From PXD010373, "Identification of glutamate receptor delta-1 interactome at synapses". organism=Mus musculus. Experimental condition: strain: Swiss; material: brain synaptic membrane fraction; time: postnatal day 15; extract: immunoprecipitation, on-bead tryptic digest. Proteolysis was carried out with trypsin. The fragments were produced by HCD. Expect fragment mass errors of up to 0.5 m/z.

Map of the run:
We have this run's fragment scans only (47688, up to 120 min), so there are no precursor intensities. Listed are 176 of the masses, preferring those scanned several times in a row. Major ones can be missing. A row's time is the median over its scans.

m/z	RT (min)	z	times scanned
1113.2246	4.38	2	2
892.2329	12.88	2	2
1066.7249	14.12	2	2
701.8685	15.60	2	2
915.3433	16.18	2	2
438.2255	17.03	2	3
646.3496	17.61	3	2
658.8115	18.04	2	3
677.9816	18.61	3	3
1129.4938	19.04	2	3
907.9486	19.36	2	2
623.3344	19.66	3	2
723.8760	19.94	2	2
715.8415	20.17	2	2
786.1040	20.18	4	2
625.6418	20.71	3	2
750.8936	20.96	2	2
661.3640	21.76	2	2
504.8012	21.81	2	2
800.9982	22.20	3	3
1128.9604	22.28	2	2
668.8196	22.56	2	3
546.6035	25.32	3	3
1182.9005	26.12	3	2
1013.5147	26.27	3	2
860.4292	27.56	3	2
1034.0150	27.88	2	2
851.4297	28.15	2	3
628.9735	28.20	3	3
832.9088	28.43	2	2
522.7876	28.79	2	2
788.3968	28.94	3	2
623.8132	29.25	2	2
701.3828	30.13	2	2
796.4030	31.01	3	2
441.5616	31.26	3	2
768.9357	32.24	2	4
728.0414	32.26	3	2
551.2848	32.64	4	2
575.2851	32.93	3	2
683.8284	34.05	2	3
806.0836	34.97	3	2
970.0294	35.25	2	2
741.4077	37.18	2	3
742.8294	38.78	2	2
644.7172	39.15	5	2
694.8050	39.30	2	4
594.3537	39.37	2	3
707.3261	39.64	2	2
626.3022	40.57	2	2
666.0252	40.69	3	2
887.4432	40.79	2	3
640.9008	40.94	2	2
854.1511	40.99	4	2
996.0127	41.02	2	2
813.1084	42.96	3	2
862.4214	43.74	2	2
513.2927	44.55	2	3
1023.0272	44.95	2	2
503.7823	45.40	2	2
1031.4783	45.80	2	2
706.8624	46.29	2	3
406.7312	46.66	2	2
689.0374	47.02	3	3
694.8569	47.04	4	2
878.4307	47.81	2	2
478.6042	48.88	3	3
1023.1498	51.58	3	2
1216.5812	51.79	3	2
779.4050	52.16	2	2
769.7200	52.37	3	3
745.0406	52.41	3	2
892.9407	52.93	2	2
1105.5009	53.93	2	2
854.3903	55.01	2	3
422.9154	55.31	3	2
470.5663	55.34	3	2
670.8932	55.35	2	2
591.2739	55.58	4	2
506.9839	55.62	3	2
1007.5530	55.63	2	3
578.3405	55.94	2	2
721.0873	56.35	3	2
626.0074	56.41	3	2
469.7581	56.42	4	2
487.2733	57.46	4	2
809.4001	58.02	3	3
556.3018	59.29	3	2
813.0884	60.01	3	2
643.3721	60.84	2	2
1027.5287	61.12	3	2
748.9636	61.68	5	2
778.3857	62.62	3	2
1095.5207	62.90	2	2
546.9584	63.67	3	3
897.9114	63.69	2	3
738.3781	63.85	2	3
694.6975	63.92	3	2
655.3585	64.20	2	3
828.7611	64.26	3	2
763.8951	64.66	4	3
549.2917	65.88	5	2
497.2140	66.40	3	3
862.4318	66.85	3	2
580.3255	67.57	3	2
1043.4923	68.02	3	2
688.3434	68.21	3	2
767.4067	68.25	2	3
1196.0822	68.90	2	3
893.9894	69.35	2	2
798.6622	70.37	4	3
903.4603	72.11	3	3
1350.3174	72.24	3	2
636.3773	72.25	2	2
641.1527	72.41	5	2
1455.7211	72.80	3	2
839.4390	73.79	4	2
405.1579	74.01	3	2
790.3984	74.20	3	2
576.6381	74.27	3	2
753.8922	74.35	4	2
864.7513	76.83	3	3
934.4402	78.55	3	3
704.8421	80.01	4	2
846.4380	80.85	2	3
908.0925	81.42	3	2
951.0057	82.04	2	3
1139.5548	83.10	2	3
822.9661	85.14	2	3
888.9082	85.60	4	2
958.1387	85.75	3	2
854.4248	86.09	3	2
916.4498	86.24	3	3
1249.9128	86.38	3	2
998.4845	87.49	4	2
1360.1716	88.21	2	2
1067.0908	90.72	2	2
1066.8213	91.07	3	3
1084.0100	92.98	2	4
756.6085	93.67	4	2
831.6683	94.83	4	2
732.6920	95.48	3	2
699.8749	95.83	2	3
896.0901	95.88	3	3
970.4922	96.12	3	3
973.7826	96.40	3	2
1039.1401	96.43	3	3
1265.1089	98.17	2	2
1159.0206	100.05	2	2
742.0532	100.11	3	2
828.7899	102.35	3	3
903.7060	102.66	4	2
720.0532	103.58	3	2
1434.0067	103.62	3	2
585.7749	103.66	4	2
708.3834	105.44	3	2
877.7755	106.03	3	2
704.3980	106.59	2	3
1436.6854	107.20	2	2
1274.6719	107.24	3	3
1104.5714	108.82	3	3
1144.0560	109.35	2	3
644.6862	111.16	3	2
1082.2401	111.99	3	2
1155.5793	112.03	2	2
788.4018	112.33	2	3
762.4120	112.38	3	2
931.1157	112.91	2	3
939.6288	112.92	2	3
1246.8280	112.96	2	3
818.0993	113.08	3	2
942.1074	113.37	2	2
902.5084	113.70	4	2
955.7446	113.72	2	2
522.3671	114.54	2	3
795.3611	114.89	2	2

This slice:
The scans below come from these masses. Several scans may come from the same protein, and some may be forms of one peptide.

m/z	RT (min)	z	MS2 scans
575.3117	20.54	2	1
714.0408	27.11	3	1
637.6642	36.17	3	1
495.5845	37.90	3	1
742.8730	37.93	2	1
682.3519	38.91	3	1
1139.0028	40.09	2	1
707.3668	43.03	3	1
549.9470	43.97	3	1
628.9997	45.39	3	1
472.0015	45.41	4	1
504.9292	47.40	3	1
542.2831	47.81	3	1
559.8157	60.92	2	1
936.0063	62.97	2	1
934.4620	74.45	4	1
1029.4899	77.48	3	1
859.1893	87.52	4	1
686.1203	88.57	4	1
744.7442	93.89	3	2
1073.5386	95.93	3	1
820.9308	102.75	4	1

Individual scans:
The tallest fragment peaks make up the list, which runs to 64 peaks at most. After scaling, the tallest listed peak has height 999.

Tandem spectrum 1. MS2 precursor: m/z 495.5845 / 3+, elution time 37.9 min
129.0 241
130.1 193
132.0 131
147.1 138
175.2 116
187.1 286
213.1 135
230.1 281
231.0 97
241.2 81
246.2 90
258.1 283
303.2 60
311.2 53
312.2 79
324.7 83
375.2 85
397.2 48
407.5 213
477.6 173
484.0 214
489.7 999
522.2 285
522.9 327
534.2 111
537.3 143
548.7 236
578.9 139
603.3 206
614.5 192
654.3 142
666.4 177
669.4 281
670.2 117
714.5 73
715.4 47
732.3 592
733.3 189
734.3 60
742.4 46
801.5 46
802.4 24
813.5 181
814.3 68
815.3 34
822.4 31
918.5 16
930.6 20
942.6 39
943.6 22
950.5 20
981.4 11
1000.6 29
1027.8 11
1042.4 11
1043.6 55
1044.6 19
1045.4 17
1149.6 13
Assigned peaks:
precursor-H2O+++	489.7
y8++	522.2
b2	258.1
a2	230.1
y6++	407.5
y10++	614.5
y6	813.5
y5	666.4
y4	537.3
b6-H2O	654.3
y9++	578.9
y1	175.2
b2-NH3	241.2
b3-NH3	312.2
y6 13C	814.3
y2	303.2
y8	1043.6
b3-H2O	311.2
b7-H2O	801.5
y7	942.6
y7 13C	943.6
y8 13C	1044.6
Likeliest peptide: QEALTEFEAYKR (0.99)
Source protein: Family with sequence similarity 184, member A (Fam184a, E9PW83)

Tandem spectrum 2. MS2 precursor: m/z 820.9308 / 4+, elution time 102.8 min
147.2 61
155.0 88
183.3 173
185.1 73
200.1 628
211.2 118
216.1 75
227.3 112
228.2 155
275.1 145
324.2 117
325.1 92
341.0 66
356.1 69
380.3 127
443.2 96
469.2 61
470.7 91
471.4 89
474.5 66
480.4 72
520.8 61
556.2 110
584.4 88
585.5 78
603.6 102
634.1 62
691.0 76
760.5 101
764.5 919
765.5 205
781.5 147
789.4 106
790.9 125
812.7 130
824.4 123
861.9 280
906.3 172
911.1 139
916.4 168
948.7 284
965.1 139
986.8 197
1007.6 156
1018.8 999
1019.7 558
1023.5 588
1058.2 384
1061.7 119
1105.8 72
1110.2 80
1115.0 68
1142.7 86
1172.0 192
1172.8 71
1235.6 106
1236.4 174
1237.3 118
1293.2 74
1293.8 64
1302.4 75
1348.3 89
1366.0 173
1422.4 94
Assigned peaks:
y28+++	1018.8
a2 or y2-H2O	200.1
y20++	1058.2
y26+++	948.7
y24+++	861.9
y22++	1172.0
y25++	1366.0
y19++	1007.6
b2	228.2
y15-H2O++ or y22+++	781.5
y3	275.1
y25+++	911.1
y8++	380.3
y15++	790.9
y23+++	824.4
b2-NH3	211.2
y23++	1235.6
y26++	1422.4
y10++	480.4
y21++	1115.0
y1	147.2
Likeliest peptide: NIPLLFLQNITGFMVGRDYEAEGIAKDGAK (0.99)
Source protein: Methylcrotonoyl-CoA carboxylase beta chain, mitochondrial (Mccc2, Q3ULD5)

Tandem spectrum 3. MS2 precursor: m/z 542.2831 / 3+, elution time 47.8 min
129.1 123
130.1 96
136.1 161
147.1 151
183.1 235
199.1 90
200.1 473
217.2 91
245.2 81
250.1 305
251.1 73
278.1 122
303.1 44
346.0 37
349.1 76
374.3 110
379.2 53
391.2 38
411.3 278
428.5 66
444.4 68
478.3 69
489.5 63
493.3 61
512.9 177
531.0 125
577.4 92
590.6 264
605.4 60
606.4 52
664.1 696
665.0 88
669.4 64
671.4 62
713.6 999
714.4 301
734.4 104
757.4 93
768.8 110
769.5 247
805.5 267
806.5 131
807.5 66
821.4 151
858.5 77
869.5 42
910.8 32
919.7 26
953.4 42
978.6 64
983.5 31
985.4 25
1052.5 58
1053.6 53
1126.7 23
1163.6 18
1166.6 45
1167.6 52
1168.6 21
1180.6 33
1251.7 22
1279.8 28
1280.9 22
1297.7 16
Assigned peaks:
y11++	713.6
y10++	664.1
b2	200.1
y9++	590.6
b2-NH3	183.1
Imm-Y	136.1
y1	147.1
y1-H2O	129.1
y3	374.3
y4++	245.2
y7++	444.4
y7-H2O	869.5
b10	1251.7
Likeliest peptide: AQVFYERELDNLK (0.99)
Source protein: Family with sequence similarity 184, member A (Fam184a, E9PW83)

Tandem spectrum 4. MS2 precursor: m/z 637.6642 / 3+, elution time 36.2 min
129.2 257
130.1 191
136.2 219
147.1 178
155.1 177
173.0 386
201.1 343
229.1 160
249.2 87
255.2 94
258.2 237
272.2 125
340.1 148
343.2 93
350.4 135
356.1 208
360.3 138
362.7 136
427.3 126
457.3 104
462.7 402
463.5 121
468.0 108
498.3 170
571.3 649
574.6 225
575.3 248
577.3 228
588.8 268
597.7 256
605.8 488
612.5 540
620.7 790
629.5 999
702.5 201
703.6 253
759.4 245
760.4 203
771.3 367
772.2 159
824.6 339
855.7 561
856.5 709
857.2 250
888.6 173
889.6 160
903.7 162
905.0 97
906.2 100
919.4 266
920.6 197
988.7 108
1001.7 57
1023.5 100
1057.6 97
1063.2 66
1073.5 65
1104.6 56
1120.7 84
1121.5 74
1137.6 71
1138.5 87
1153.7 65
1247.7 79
Assigned peaks:
y15+++	571.3
y15++	855.7
b11++	612.5
b8++	462.7
a2	173.0
y13++	771.3
b2	201.1
b15-H2O++	824.6
y1-H2O	129.2
y5	575.3
y7	759.4
b3	258.2
y12++	702.5
y1	147.1
y8	888.6
y2-NH3	229.1
b9	1023.5
a4	343.2
y11	1247.7
Likeliest peptide: AEGLHRMEVEALNNTVK (0.99)
Source protein: Family with sequence similarity 184, member A (Fam184a, E9PW83)

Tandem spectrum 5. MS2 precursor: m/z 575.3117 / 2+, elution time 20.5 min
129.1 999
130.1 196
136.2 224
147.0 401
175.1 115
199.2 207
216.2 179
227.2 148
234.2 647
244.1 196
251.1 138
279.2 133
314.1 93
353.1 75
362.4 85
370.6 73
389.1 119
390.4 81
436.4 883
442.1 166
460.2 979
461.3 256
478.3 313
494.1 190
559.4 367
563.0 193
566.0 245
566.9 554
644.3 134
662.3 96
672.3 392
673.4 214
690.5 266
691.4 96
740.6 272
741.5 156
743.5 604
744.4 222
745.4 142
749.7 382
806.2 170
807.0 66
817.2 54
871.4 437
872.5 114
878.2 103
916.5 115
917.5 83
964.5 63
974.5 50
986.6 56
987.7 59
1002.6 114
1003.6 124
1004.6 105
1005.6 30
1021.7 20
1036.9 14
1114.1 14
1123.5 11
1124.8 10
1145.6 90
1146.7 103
Assigned peaks:
y1-H2O	129.1
y4	460.2
y8++	436.4
y2	234.2
y7	743.5
y8	871.4
y1	147.0
y6	672.3
y5	559.4
b4	478.3
b6	690.5
y7 13C	744.4
y9++	494.1
y2-H2O	216.2
y4-H2O	442.1
a2	251.1
b2	279.2
b9	1003.6
b3-H2O	389.1
b8	916.5
y8 13C	872.5
a6	662.3
b6 13C	691.4
b8 13C	917.5
Likeliest peptide: YDKAIVPESK (0.99)
Source protein: Phospholipid phosphatase 3 (Plpp3, Q99JY8)

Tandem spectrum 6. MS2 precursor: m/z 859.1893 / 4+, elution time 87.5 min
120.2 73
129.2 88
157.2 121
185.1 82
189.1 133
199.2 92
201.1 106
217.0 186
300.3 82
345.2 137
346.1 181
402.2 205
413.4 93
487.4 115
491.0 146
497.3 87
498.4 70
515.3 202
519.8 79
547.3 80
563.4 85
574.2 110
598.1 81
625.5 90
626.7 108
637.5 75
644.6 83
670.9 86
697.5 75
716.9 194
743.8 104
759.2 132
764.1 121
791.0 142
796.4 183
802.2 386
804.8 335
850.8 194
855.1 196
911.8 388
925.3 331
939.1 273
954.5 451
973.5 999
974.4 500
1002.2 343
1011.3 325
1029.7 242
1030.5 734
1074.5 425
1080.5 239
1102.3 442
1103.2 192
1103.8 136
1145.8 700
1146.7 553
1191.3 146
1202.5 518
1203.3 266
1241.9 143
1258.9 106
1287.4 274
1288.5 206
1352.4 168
Assigned peaks:
y27+++	973.5
y20++	1145.8
y21++	1202.5
y26+++	954.5
y19++	1102.3
y21+++	802.2
y17++	1002.2
y25+++	925.3
y28+++	1011.3
y23++	1287.4
b11	1029.7
b4	402.2
b5	515.3
b2	217.0
b3	345.2
a2	189.1
y1-H2O	157.2
a5	487.4
y10++ or y5	574.2
y22++	1258.9
b2-H2O	199.2
b5-H2O	497.3
Likeliest peptide: SEQGLGSAEGLISSLQDSQERLQSELDLTKGR isolated at M+2 (0.98)
Source protein: Family with sequence similarity 184, member A (Fam184a, E9PW83)

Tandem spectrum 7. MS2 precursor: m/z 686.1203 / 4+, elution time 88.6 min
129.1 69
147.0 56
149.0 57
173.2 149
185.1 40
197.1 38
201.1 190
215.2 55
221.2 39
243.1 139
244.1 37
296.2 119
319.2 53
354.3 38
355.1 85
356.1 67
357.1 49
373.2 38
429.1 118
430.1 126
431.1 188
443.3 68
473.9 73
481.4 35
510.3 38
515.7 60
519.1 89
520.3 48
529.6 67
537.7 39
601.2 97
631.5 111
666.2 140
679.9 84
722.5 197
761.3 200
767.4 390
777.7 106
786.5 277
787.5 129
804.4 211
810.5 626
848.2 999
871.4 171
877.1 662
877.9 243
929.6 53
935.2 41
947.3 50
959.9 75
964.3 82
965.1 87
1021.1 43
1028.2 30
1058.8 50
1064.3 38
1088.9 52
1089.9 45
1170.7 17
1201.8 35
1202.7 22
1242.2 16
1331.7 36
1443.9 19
Assigned peaks:
y22+++	848.2
y23+++	877.1
y21+++	810.5
y20+++	767.4
y14++	786.5
y13++	722.5
b2	201.1
a2	173.2
y12++	666.2
b3-H2O	296.2
y6	631.5
y14-H2O++	777.7
y18-H2O+++	679.9
y17++	964.3
y1-H2O	129.1
b4	443.3
y1	147.0
y3	319.2
b8	929.6
y11	1201.8
y18++	1028.2
y11 13C	1202.7
y13	1443.9
b10	1170.7
Likeliest peptide: LSLEEDKNQLQLELESLKQALGDK (0.99)
Source protein: Family with sequence similarity 184, member A (Fam184a, E9PW83)

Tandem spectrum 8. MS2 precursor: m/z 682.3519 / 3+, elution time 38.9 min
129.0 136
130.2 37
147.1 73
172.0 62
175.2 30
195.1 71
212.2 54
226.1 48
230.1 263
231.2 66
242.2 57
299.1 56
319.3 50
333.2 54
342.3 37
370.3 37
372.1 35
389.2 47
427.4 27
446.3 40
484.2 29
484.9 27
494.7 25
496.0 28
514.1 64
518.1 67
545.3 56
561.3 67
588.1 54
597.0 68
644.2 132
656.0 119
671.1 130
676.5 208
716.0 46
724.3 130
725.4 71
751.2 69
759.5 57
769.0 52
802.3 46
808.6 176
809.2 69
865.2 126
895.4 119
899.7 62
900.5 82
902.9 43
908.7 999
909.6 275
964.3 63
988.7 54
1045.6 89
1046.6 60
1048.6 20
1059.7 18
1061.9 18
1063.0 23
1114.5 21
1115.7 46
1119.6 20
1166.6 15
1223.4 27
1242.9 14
Assigned peaks:
y15++	908.7
b2	230.1
precursor-H2O+++	676.5
y13++	808.6
y1-H2O	129.0
y14++	865.2
y1	147.1
b5	545.3
b3-H2O	299.1
b2-H2O	212.2
y3	389.2
y9	1114.5
y10	1242.9
Likeliest peptide: TQSLDEEQKQQVLELEK (0.99)
Source protein: Family with sequence similarity 184, member A (Fam184a, E9PW83)

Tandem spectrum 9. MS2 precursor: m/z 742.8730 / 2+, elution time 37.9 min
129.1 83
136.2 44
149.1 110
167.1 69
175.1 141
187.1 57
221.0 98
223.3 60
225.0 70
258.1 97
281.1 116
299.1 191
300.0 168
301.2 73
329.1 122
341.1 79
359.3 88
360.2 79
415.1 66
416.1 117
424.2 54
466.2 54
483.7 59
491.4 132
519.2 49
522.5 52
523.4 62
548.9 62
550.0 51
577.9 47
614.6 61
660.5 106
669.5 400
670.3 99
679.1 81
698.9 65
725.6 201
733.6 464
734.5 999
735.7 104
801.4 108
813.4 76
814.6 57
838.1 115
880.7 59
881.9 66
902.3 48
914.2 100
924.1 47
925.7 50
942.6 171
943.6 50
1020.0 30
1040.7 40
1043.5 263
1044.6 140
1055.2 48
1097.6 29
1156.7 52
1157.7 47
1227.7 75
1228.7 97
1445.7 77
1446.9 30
Same neutral mass as scan 1, at another charge and at about the same time. The peaks in common include scan 1's b2, y1, y6, y7, y8 and y10++.
Assigned peaks:
precursor-H2O++	733.6
y8	1043.5
y7	942.6
y1	175.1
y8 13C	1044.6
b3	329.1
b7-H2O	801.4
b2	258.1
y11++	679.1
y6	813.4
y10	1227.7
y10++	614.6
b4-H2O	424.2
y3	466.2
y9	1156.7
y7 13C	943.6
y9 13C	1157.7
Imm-Y	136.2
Likeliest peptide: QEALTEFEAYKR (0.99)
Source protein: Family with sequence similarity 184, member A (Fam184a, E9PW83)

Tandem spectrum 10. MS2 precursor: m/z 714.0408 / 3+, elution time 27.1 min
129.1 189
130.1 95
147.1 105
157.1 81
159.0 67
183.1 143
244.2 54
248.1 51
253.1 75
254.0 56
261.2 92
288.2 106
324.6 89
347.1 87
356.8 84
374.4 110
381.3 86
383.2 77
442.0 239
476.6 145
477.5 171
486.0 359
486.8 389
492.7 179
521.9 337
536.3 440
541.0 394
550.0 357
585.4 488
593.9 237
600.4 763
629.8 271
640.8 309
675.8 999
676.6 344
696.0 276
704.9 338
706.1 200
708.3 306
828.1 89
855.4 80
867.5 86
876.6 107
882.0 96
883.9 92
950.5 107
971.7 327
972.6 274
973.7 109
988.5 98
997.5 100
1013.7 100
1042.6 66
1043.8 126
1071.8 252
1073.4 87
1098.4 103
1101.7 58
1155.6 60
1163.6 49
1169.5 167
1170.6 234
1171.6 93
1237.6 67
Assigned peaks:
y18+++	675.8
b11++	585.4
b10-H2O++	541.0
b10++	550.0
y9++	521.9
y8	971.7
precursor-H2O+++	708.3
y11++	629.8
b8++	442.0
y1-H2O	129.1
b11	1169.5
y3	374.4
y1	147.1
b10	1098.4
b18++	997.5
b18-H2O++	988.5
b16++	883.9
y6++ or a3	381.3
b2	253.1
y9	1042.6
Likeliest peptide: DHRGTMIASEAPLLHHQVK (0.99)
Source protein: Large ribosomal subunit protein uL24m (Mrpl24, Q9CQ06)

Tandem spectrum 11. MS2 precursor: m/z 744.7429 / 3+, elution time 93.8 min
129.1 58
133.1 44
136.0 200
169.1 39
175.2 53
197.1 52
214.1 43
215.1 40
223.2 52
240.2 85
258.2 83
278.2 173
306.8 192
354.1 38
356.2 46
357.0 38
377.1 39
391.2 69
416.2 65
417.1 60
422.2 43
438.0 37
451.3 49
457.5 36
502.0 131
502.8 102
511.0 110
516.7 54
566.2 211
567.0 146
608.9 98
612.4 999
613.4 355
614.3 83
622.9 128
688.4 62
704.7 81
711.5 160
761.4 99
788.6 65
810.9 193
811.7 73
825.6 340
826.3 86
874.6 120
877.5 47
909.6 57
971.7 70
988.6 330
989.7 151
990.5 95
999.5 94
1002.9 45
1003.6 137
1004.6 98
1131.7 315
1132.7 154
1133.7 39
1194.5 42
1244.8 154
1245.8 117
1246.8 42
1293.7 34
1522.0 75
Assigned peaks:
y6	612.4
y6 13C	613.4
y8	825.6
y9	988.6
b9	1131.7
b9++	566.2
Imm-Y	136.0
b13++	810.9
y6++	306.8
y7	711.5
b9 13C	1132.7
b10	1244.8
y9 13C	989.7
b8	1003.6
b10++	622.9
b7	874.6
b10 13C	1245.8
b6 or b12++	761.4
b8 13C	1004.6
y5++	258.2
b11++	704.7
b12	1522.0
y4	416.2
y1	175.2
b2-H2O	197.1
y7++	356.2
b7++	438.0
Likeliest peptide: VDLRNYLEQIYNVPVAAVR (0.99)
Source protein: Large ribosomal subunit protein uL23m (Mrpl23, O35972)

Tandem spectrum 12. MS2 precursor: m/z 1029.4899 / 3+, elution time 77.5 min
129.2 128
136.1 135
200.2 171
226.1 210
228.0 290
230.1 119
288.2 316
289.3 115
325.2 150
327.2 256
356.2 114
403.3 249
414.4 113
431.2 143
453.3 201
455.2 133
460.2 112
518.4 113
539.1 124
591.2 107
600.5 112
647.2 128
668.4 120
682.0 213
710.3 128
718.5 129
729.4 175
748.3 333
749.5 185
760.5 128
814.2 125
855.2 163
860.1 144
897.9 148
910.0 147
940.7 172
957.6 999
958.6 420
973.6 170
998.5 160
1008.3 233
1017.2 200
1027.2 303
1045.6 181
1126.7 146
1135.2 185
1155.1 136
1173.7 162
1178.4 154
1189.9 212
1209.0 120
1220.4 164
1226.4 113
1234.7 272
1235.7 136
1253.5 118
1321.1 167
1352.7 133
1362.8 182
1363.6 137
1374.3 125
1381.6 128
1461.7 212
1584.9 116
Assigned peaks:
y16++	957.6
y6	748.3
y2	288.2
b2	228.0
y10	1234.7
b3	327.2
y3	403.3
y11++	682.0
y12	1461.7
y11	1362.8
b9	1045.6
b6	729.4
a2	200.2
y7++	431.2
y11 13C	1363.6
y10 13C	1235.7
b12-NH3	1381.6
b11-NH3	1253.5
y4	518.4
b4	414.4
Likeliest peptide: NLVSWESQTQPQVQVQDEEITEDDLR (0.99)
Source protein: Syntaxin-7 (Stx7, O70439)

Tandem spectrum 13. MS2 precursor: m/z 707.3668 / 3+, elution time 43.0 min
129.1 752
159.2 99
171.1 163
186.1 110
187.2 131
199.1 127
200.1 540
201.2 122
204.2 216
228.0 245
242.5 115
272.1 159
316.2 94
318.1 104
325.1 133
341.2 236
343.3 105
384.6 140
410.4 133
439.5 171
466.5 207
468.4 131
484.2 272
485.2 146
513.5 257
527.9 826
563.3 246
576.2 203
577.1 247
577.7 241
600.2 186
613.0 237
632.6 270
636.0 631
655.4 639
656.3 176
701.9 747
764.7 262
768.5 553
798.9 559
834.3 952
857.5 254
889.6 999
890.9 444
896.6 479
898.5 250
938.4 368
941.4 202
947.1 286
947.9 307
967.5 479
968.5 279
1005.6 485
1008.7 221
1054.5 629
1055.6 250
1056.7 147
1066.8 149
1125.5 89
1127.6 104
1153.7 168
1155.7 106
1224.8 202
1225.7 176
Assigned peaks:
b9++	527.9
y1-H2O	129.1
y6	655.4
b9	1054.5
y7	768.5
a2	200.1
y8	896.6
y9	967.5
b16++	890.9
y17++	947.1
y9 13C	968.5
y9++	484.2
b9 13C	1055.6
b2	228.0
b11++	613.0
y3	341.2
y2	204.2
y6 13C	656.3
b10	1153.7
y10	1066.8
Likeliest peptide: NLQNRLEGEVAQLNEAHGK (0.90)
Source protein: Family with sequence similarity 184, member A (Fam184a, E9PW83)

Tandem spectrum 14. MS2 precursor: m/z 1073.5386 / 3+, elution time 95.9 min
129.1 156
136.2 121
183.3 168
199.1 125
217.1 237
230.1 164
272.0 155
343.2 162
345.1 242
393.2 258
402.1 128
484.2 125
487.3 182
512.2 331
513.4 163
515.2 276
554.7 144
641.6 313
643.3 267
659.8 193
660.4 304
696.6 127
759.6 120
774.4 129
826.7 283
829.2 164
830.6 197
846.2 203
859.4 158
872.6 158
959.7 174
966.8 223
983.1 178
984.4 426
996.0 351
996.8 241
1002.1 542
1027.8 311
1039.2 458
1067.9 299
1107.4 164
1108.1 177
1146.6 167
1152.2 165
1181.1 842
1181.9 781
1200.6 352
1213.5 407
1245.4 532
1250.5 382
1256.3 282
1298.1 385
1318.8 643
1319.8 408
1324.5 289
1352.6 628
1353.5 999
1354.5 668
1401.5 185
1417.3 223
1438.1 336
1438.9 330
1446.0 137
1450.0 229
Assigned peaks:
y21++	1181.1
y25++	1352.6
y22++	1245.4
y18++	1039.2
y17++	996.0
y27++	1438.1
precursor-H2O+++	1067.9
y24++	1324.5
b5	515.2
b3	345.1
b2	217.1
y22+++	830.6
a5	487.3
y20++	1152.2
y2-H2O	230.1
y3-H2O	343.2
b9	859.4
y1-H2O	129.1
b4	402.1
b2-H2O	199.1
Likeliest peptide: SEQGLGSAEGLISSLQDSQERLQSELDLTK (0.90)
Source protein: Family with sequence similarity 184, member A (Fam184a, E9PW83)

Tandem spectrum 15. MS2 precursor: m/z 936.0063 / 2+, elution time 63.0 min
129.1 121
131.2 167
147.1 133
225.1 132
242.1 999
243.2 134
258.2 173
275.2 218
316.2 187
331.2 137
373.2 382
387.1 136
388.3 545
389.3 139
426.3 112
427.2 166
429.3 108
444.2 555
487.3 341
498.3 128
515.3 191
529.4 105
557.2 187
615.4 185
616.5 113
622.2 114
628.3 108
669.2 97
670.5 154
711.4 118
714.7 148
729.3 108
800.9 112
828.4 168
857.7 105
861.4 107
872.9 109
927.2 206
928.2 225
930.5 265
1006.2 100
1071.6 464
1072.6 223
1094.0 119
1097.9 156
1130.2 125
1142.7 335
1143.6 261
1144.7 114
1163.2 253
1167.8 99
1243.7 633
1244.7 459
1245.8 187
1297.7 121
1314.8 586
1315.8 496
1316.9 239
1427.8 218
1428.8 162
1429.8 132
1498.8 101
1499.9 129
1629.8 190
Assigned peaks:
b2	242.1
y11	1243.7
y12	1314.8
b4	444.2
y3	388.3
y12 13C	1315.8
y9	1071.6
y11 13C	1244.7
b3	373.2
y4	487.3
y10	1142.7
y10 13C	1143.6
y9 13C	1072.6
y13	1427.8
y2	275.2
precursor-H2O++	927.2
y15	1629.8
y5	615.4
y2-NH3	258.2
y7	828.4
b4-NH3	427.2
y13 13C	1428.8
y13++ or y6	714.7
y3 13C	389.3
y1	147.1
b2-NH3	225.1
y12-NH3	1297.7
y1-H2O	129.1
b7-H2O	711.4
b4-H2O	426.3
b6	628.3
b7	729.3
a5	529.4
y14	1498.8
Likeliest peptide: LQMALATAENNVQVLQK (0.99)
Source protein: Family with sequence similarity 184, member A (Fam184a, E9PW83)

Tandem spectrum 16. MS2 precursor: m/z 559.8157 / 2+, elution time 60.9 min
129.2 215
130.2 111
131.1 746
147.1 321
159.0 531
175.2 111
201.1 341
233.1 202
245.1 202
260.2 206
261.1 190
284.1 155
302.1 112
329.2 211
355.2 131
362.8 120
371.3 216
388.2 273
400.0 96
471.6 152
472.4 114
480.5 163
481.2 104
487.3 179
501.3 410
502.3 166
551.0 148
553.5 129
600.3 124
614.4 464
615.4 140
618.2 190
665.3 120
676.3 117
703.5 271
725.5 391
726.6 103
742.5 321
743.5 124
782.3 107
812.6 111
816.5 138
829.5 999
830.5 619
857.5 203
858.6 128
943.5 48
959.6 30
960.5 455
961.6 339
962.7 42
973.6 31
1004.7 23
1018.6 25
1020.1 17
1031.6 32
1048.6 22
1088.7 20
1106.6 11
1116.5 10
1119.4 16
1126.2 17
Assigned peaks:
y7	829.5
a2	131.1
y7 13C	830.5
b2	159.0
y5	614.4
y8	960.5
y4	501.3
y8 13C	961.6
y1	147.1
y6	742.5
y3	388.2
y2	260.2
b6	618.2
y4 13C	502.3
precursor-H2O++	551.0
y5 13C	615.4
y6 13C	743.5
b6-H2O	600.3
y8-NH3	943.5
y9	1031.6
Likeliest peptide: SAMSQLLQLK (0.99)
Source protein: Family with sequence similarity 184, member A (Fam184a, E9PW83)

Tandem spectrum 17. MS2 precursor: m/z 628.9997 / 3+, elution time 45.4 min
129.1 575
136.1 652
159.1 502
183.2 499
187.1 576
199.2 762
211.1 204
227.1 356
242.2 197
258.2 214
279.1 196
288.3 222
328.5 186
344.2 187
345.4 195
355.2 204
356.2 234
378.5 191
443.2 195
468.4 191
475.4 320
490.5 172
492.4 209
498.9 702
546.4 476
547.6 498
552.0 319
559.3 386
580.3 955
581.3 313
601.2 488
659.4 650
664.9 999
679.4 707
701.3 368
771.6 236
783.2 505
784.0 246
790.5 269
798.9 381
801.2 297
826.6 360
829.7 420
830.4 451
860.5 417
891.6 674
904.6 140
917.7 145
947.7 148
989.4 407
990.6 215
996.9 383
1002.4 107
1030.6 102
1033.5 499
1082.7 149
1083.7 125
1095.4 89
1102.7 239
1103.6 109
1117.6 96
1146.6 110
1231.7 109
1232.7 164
Assigned peaks:
Imm-Y	136.1
Imm-W	159.1
y10++	601.2
y7	860.5
y8	989.4
y3	475.4
y9++	552.0
y13++	801.2
y9	1102.7
y8 13C	990.6
b9	1082.7
b9 13C	1083.7
y9 13C	1103.6
Likeliest peptide: QRNWVVLEGLNTHYR (0.99)
Source protein: Large ribosomal subunit protein uL24m (Mrpl24, Q9CQ06)

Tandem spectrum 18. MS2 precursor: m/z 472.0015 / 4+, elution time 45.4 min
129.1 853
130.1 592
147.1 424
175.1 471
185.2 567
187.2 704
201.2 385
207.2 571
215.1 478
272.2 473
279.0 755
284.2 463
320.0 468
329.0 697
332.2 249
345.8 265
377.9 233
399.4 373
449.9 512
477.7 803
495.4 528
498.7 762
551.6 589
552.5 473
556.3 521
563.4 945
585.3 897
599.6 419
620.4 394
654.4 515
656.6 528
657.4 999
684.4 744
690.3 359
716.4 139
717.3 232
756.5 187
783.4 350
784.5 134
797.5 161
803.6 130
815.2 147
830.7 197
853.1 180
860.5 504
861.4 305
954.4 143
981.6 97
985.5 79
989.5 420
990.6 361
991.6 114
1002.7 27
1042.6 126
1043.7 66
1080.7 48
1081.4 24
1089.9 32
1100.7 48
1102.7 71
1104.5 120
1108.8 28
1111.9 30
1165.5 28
Same neutral mass as scan 17, at another charge and at about the same time. Recurring here: that scan's y7, y8, y9 and y9++.
Assigned peaks:
b4	585.3
b5	684.4
y9++	551.6
y8++	495.4
y7	860.5
y1	175.1
y8	989.5
y5	690.3
b6	783.4
y7 13C	861.4
y5++	345.8
b6 13C	784.5
y6	803.6
y9	1102.7
Likeliest peptide: QRNWVVLEGLNTHYR (0.99)
Source protein: Large ribosomal subunit protein uL24m (Mrpl24, Q9CQ06)

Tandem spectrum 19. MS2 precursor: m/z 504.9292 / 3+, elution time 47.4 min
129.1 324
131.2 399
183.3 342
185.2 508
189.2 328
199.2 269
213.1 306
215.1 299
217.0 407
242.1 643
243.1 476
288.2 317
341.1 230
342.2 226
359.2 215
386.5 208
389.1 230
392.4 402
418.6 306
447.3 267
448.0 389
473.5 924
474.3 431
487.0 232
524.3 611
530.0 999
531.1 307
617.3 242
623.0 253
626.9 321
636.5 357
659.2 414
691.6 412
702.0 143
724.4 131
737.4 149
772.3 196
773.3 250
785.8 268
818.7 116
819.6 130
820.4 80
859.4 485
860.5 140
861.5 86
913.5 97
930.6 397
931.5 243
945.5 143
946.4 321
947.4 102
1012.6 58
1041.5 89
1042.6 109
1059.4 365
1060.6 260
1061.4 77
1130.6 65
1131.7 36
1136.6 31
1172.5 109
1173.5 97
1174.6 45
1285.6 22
Assigned peaks:
y9++ or y4	530.0
b2	242.1
y7	859.4
y5	659.2
y9	1059.4
y11++	636.5
y1-H2O	129.1
y9 13C	1060.6
b3	341.1
y6++	386.5
y6	772.3
y7 13C	860.5
y10	1172.5
y10 13C	1173.5
y9-H2O	1041.5
Likeliest peptide: IQVLEASLEDHMK (0.99)
Source protein: Family with sequence similarity 184, member A (Fam184a, E9PW83)

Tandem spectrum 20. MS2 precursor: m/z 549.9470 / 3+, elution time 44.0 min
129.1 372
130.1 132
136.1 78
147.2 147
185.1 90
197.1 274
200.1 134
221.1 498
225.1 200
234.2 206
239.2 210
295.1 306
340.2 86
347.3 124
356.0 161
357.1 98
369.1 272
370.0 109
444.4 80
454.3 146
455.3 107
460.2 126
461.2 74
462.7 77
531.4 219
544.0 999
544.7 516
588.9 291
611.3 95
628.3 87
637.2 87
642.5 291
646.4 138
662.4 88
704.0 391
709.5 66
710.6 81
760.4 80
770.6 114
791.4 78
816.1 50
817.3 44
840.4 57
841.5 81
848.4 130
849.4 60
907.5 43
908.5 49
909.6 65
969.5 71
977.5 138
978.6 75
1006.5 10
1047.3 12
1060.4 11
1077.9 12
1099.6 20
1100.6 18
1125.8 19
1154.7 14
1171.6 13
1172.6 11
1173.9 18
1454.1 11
Assigned peaks:
precursor-H2O+++	544.0
y13++	704.0
y1-H2O	129.1
y11++	588.9
b12-H2O++	642.5
y5	531.4
y2	234.2
b2-NH3	225.1
y1	147.2
b4-H2O	454.3
y12++	646.4
y9	977.5
y8	848.4
y4	460.2
y3	347.3
y6	662.4
b3-NH3	340.2
y14++	760.4
a4	444.4
y7	791.4
y9 13C	978.6
b9-NH3	969.5
y8 13C	849.4
b8-NH3	840.4
Likeliest peptide: QLDDAKEGEMALLSK (0.99)
Source protein: Family with sequence similarity 184, member A (Fam184a, E9PW83)

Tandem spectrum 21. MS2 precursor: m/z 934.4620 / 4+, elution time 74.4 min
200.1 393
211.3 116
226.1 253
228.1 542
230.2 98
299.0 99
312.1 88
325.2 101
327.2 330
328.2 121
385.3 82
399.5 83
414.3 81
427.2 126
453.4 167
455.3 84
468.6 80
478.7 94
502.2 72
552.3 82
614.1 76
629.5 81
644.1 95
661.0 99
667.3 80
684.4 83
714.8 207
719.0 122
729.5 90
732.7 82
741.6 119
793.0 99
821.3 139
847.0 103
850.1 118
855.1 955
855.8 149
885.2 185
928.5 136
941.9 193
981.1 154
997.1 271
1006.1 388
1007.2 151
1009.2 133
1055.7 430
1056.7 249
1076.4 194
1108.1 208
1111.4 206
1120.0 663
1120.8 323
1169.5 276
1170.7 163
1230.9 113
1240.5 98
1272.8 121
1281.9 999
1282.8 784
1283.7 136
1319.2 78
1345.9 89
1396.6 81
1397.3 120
Relative to scan 12, the neutral mass is about 648.37 Da heavier. Recurring here: scan 12's b2, b3, b4 and b6. Shifted by that mass, divided by the ion's charge: scan 12's y11++ to 1006.1 (y16++ here), y16++ to 1281.9 (y21++ here).
Assigned peaks:
y21++	1281.9
y21+++	855.1
y18++	1120.0
b2	228.1
y17++	1055.7
a2	200.1
y16++	1006.1
b3	327.2
y27+++	1108.1
y15++	941.9
y21-H2O++	1272.8
b6	729.5
y22++	1345.9
b4	414.3
y11 or y23++	1396.6
y5	667.3
Likeliest peptide: NLVSWESQTQPQVQVQDEEITEDDLRLIHER (0.90)
Source protein: Syntaxin-7 (Stx7, O70439)

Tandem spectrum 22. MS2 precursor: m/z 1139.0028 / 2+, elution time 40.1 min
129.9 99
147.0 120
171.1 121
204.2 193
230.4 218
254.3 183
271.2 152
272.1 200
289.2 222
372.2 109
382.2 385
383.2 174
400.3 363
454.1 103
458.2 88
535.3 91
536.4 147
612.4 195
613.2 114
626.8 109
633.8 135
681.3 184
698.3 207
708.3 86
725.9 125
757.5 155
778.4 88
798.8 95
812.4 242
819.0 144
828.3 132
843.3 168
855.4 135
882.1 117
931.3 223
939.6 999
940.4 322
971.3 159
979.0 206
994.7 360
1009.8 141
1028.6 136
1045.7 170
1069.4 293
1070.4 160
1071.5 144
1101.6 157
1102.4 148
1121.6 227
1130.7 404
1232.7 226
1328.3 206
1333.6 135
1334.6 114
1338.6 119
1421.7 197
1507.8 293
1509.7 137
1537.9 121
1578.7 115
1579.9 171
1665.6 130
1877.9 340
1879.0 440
Assigned peaks:
y16++	939.6
y16 13C	1879.0
b4-H2O	382.2
b4	400.3
y17-H2O++	994.7
y16	1877.9
y12	1507.8
y8	1069.4
y6	812.4
y9	1232.7
y5	698.3
b3	272.1
b6	612.4
b7-H2O or y5-NH3	681.3
b3-H2O	254.3
b15	1579.9
b11	1045.7
y8 13C	1070.4
b11-NH3	1028.6
y10	1333.6
y14	1665.6
b2	171.1
y1	147.0
y15-H2O++	882.1
y13	1578.7
y10 13C	1334.6
a4	372.2
y4	535.3
Likeliest peptide: LGTQPDSASSTYQENYEQMK (0.99)
Source protein: Methylcrotonoyl-CoA carboxylase beta chain, mitochondrial (Mccc2, Q3ULD5)

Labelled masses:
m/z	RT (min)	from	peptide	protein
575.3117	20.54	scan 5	YDKAIVPESK	Plpp3
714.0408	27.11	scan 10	DHRGTMIASEAPLLHHQVK	Mrpl24
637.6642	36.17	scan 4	AEGLHRMEVEALNNTVK	Fam184a
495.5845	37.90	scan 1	QEALTEFEAYKR	Fam184a
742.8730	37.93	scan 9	QEALTEFEAYKR	Fam184a
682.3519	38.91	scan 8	TQSLDEEQKQQVLELEK	Fam184a
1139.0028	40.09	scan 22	LGTQPDSASSTYQENYEQMK	Mccc2
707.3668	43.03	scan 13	NLQNRLEGEVAQLNEAHGK	Fam184a
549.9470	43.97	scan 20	QLDDAKEGEMALLSK	Fam184a
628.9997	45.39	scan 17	QRNWVVLEGLNTHYR	Mrpl24
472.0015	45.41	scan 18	QRNWVVLEGLNTHYR	Mrpl24
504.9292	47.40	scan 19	IQVLEASLEDHMK	Fam184a
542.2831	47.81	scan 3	AQVFYERELDNLK	Fam184a
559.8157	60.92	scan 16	SAMSQLLQLK	Fam184a
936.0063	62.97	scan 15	LQMALATAENNVQVLQK	Fam184a
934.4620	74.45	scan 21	NLVSWESQTQPQVQVQDEEITEDDLRLIHER	Stx7
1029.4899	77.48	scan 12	NLVSWESQTQPQVQVQDEEITEDDLR	Stx7
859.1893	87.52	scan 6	SEQGLGSAEGLISSLQDSQERLQSELDLTKGR isolated at M+2	Fam184a
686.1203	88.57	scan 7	LSLEEDKNQLQLELESLKQALGDK	Fam184a
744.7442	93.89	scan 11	VDLRNYLEQIYNVPVAAVR	Mrpl23
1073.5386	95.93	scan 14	SEQGLGSAEGLISSLQDSQERLQSELDLTK	Fam184a
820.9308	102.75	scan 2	NIPLLFLQNITGFMVGRDYEAEGIAKDGAK	Mccc2

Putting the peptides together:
- Scans 1, 3, 4, 6, 7, 8, 9, 13, 14, 15, 16, 19 and 20: 12 peptides of Family with sequence similarity 184, member A (Fam184a, E9PW83). These scans cover residues 111-123, 126-137, 222-238, 258-270, 329-360, 431-447, 466-484, 524-547, 565-596 and 669-678 of its 1143 residues.
- Scans 2 and 22: 2 peptides of Methylcrotonoyl-CoA carboxylase beta chain, mitochondrial (Mccc2, Q3ULD5). These scans cover residues 31-50 and 395-424 of its 563 residues.
- Scans 10, 17 and 18: 2 peptides of Large ribosomal subunit protein uL24m (Mrpl24, Q9CQ06). These scans cover residues 82-96 and 103-121 of its 216 residues.
- Scans 12 and 21: 2 peptides of Syntaxin-7 (Stx7, O70439). These scans cover residues 141-171 of its 261 residues.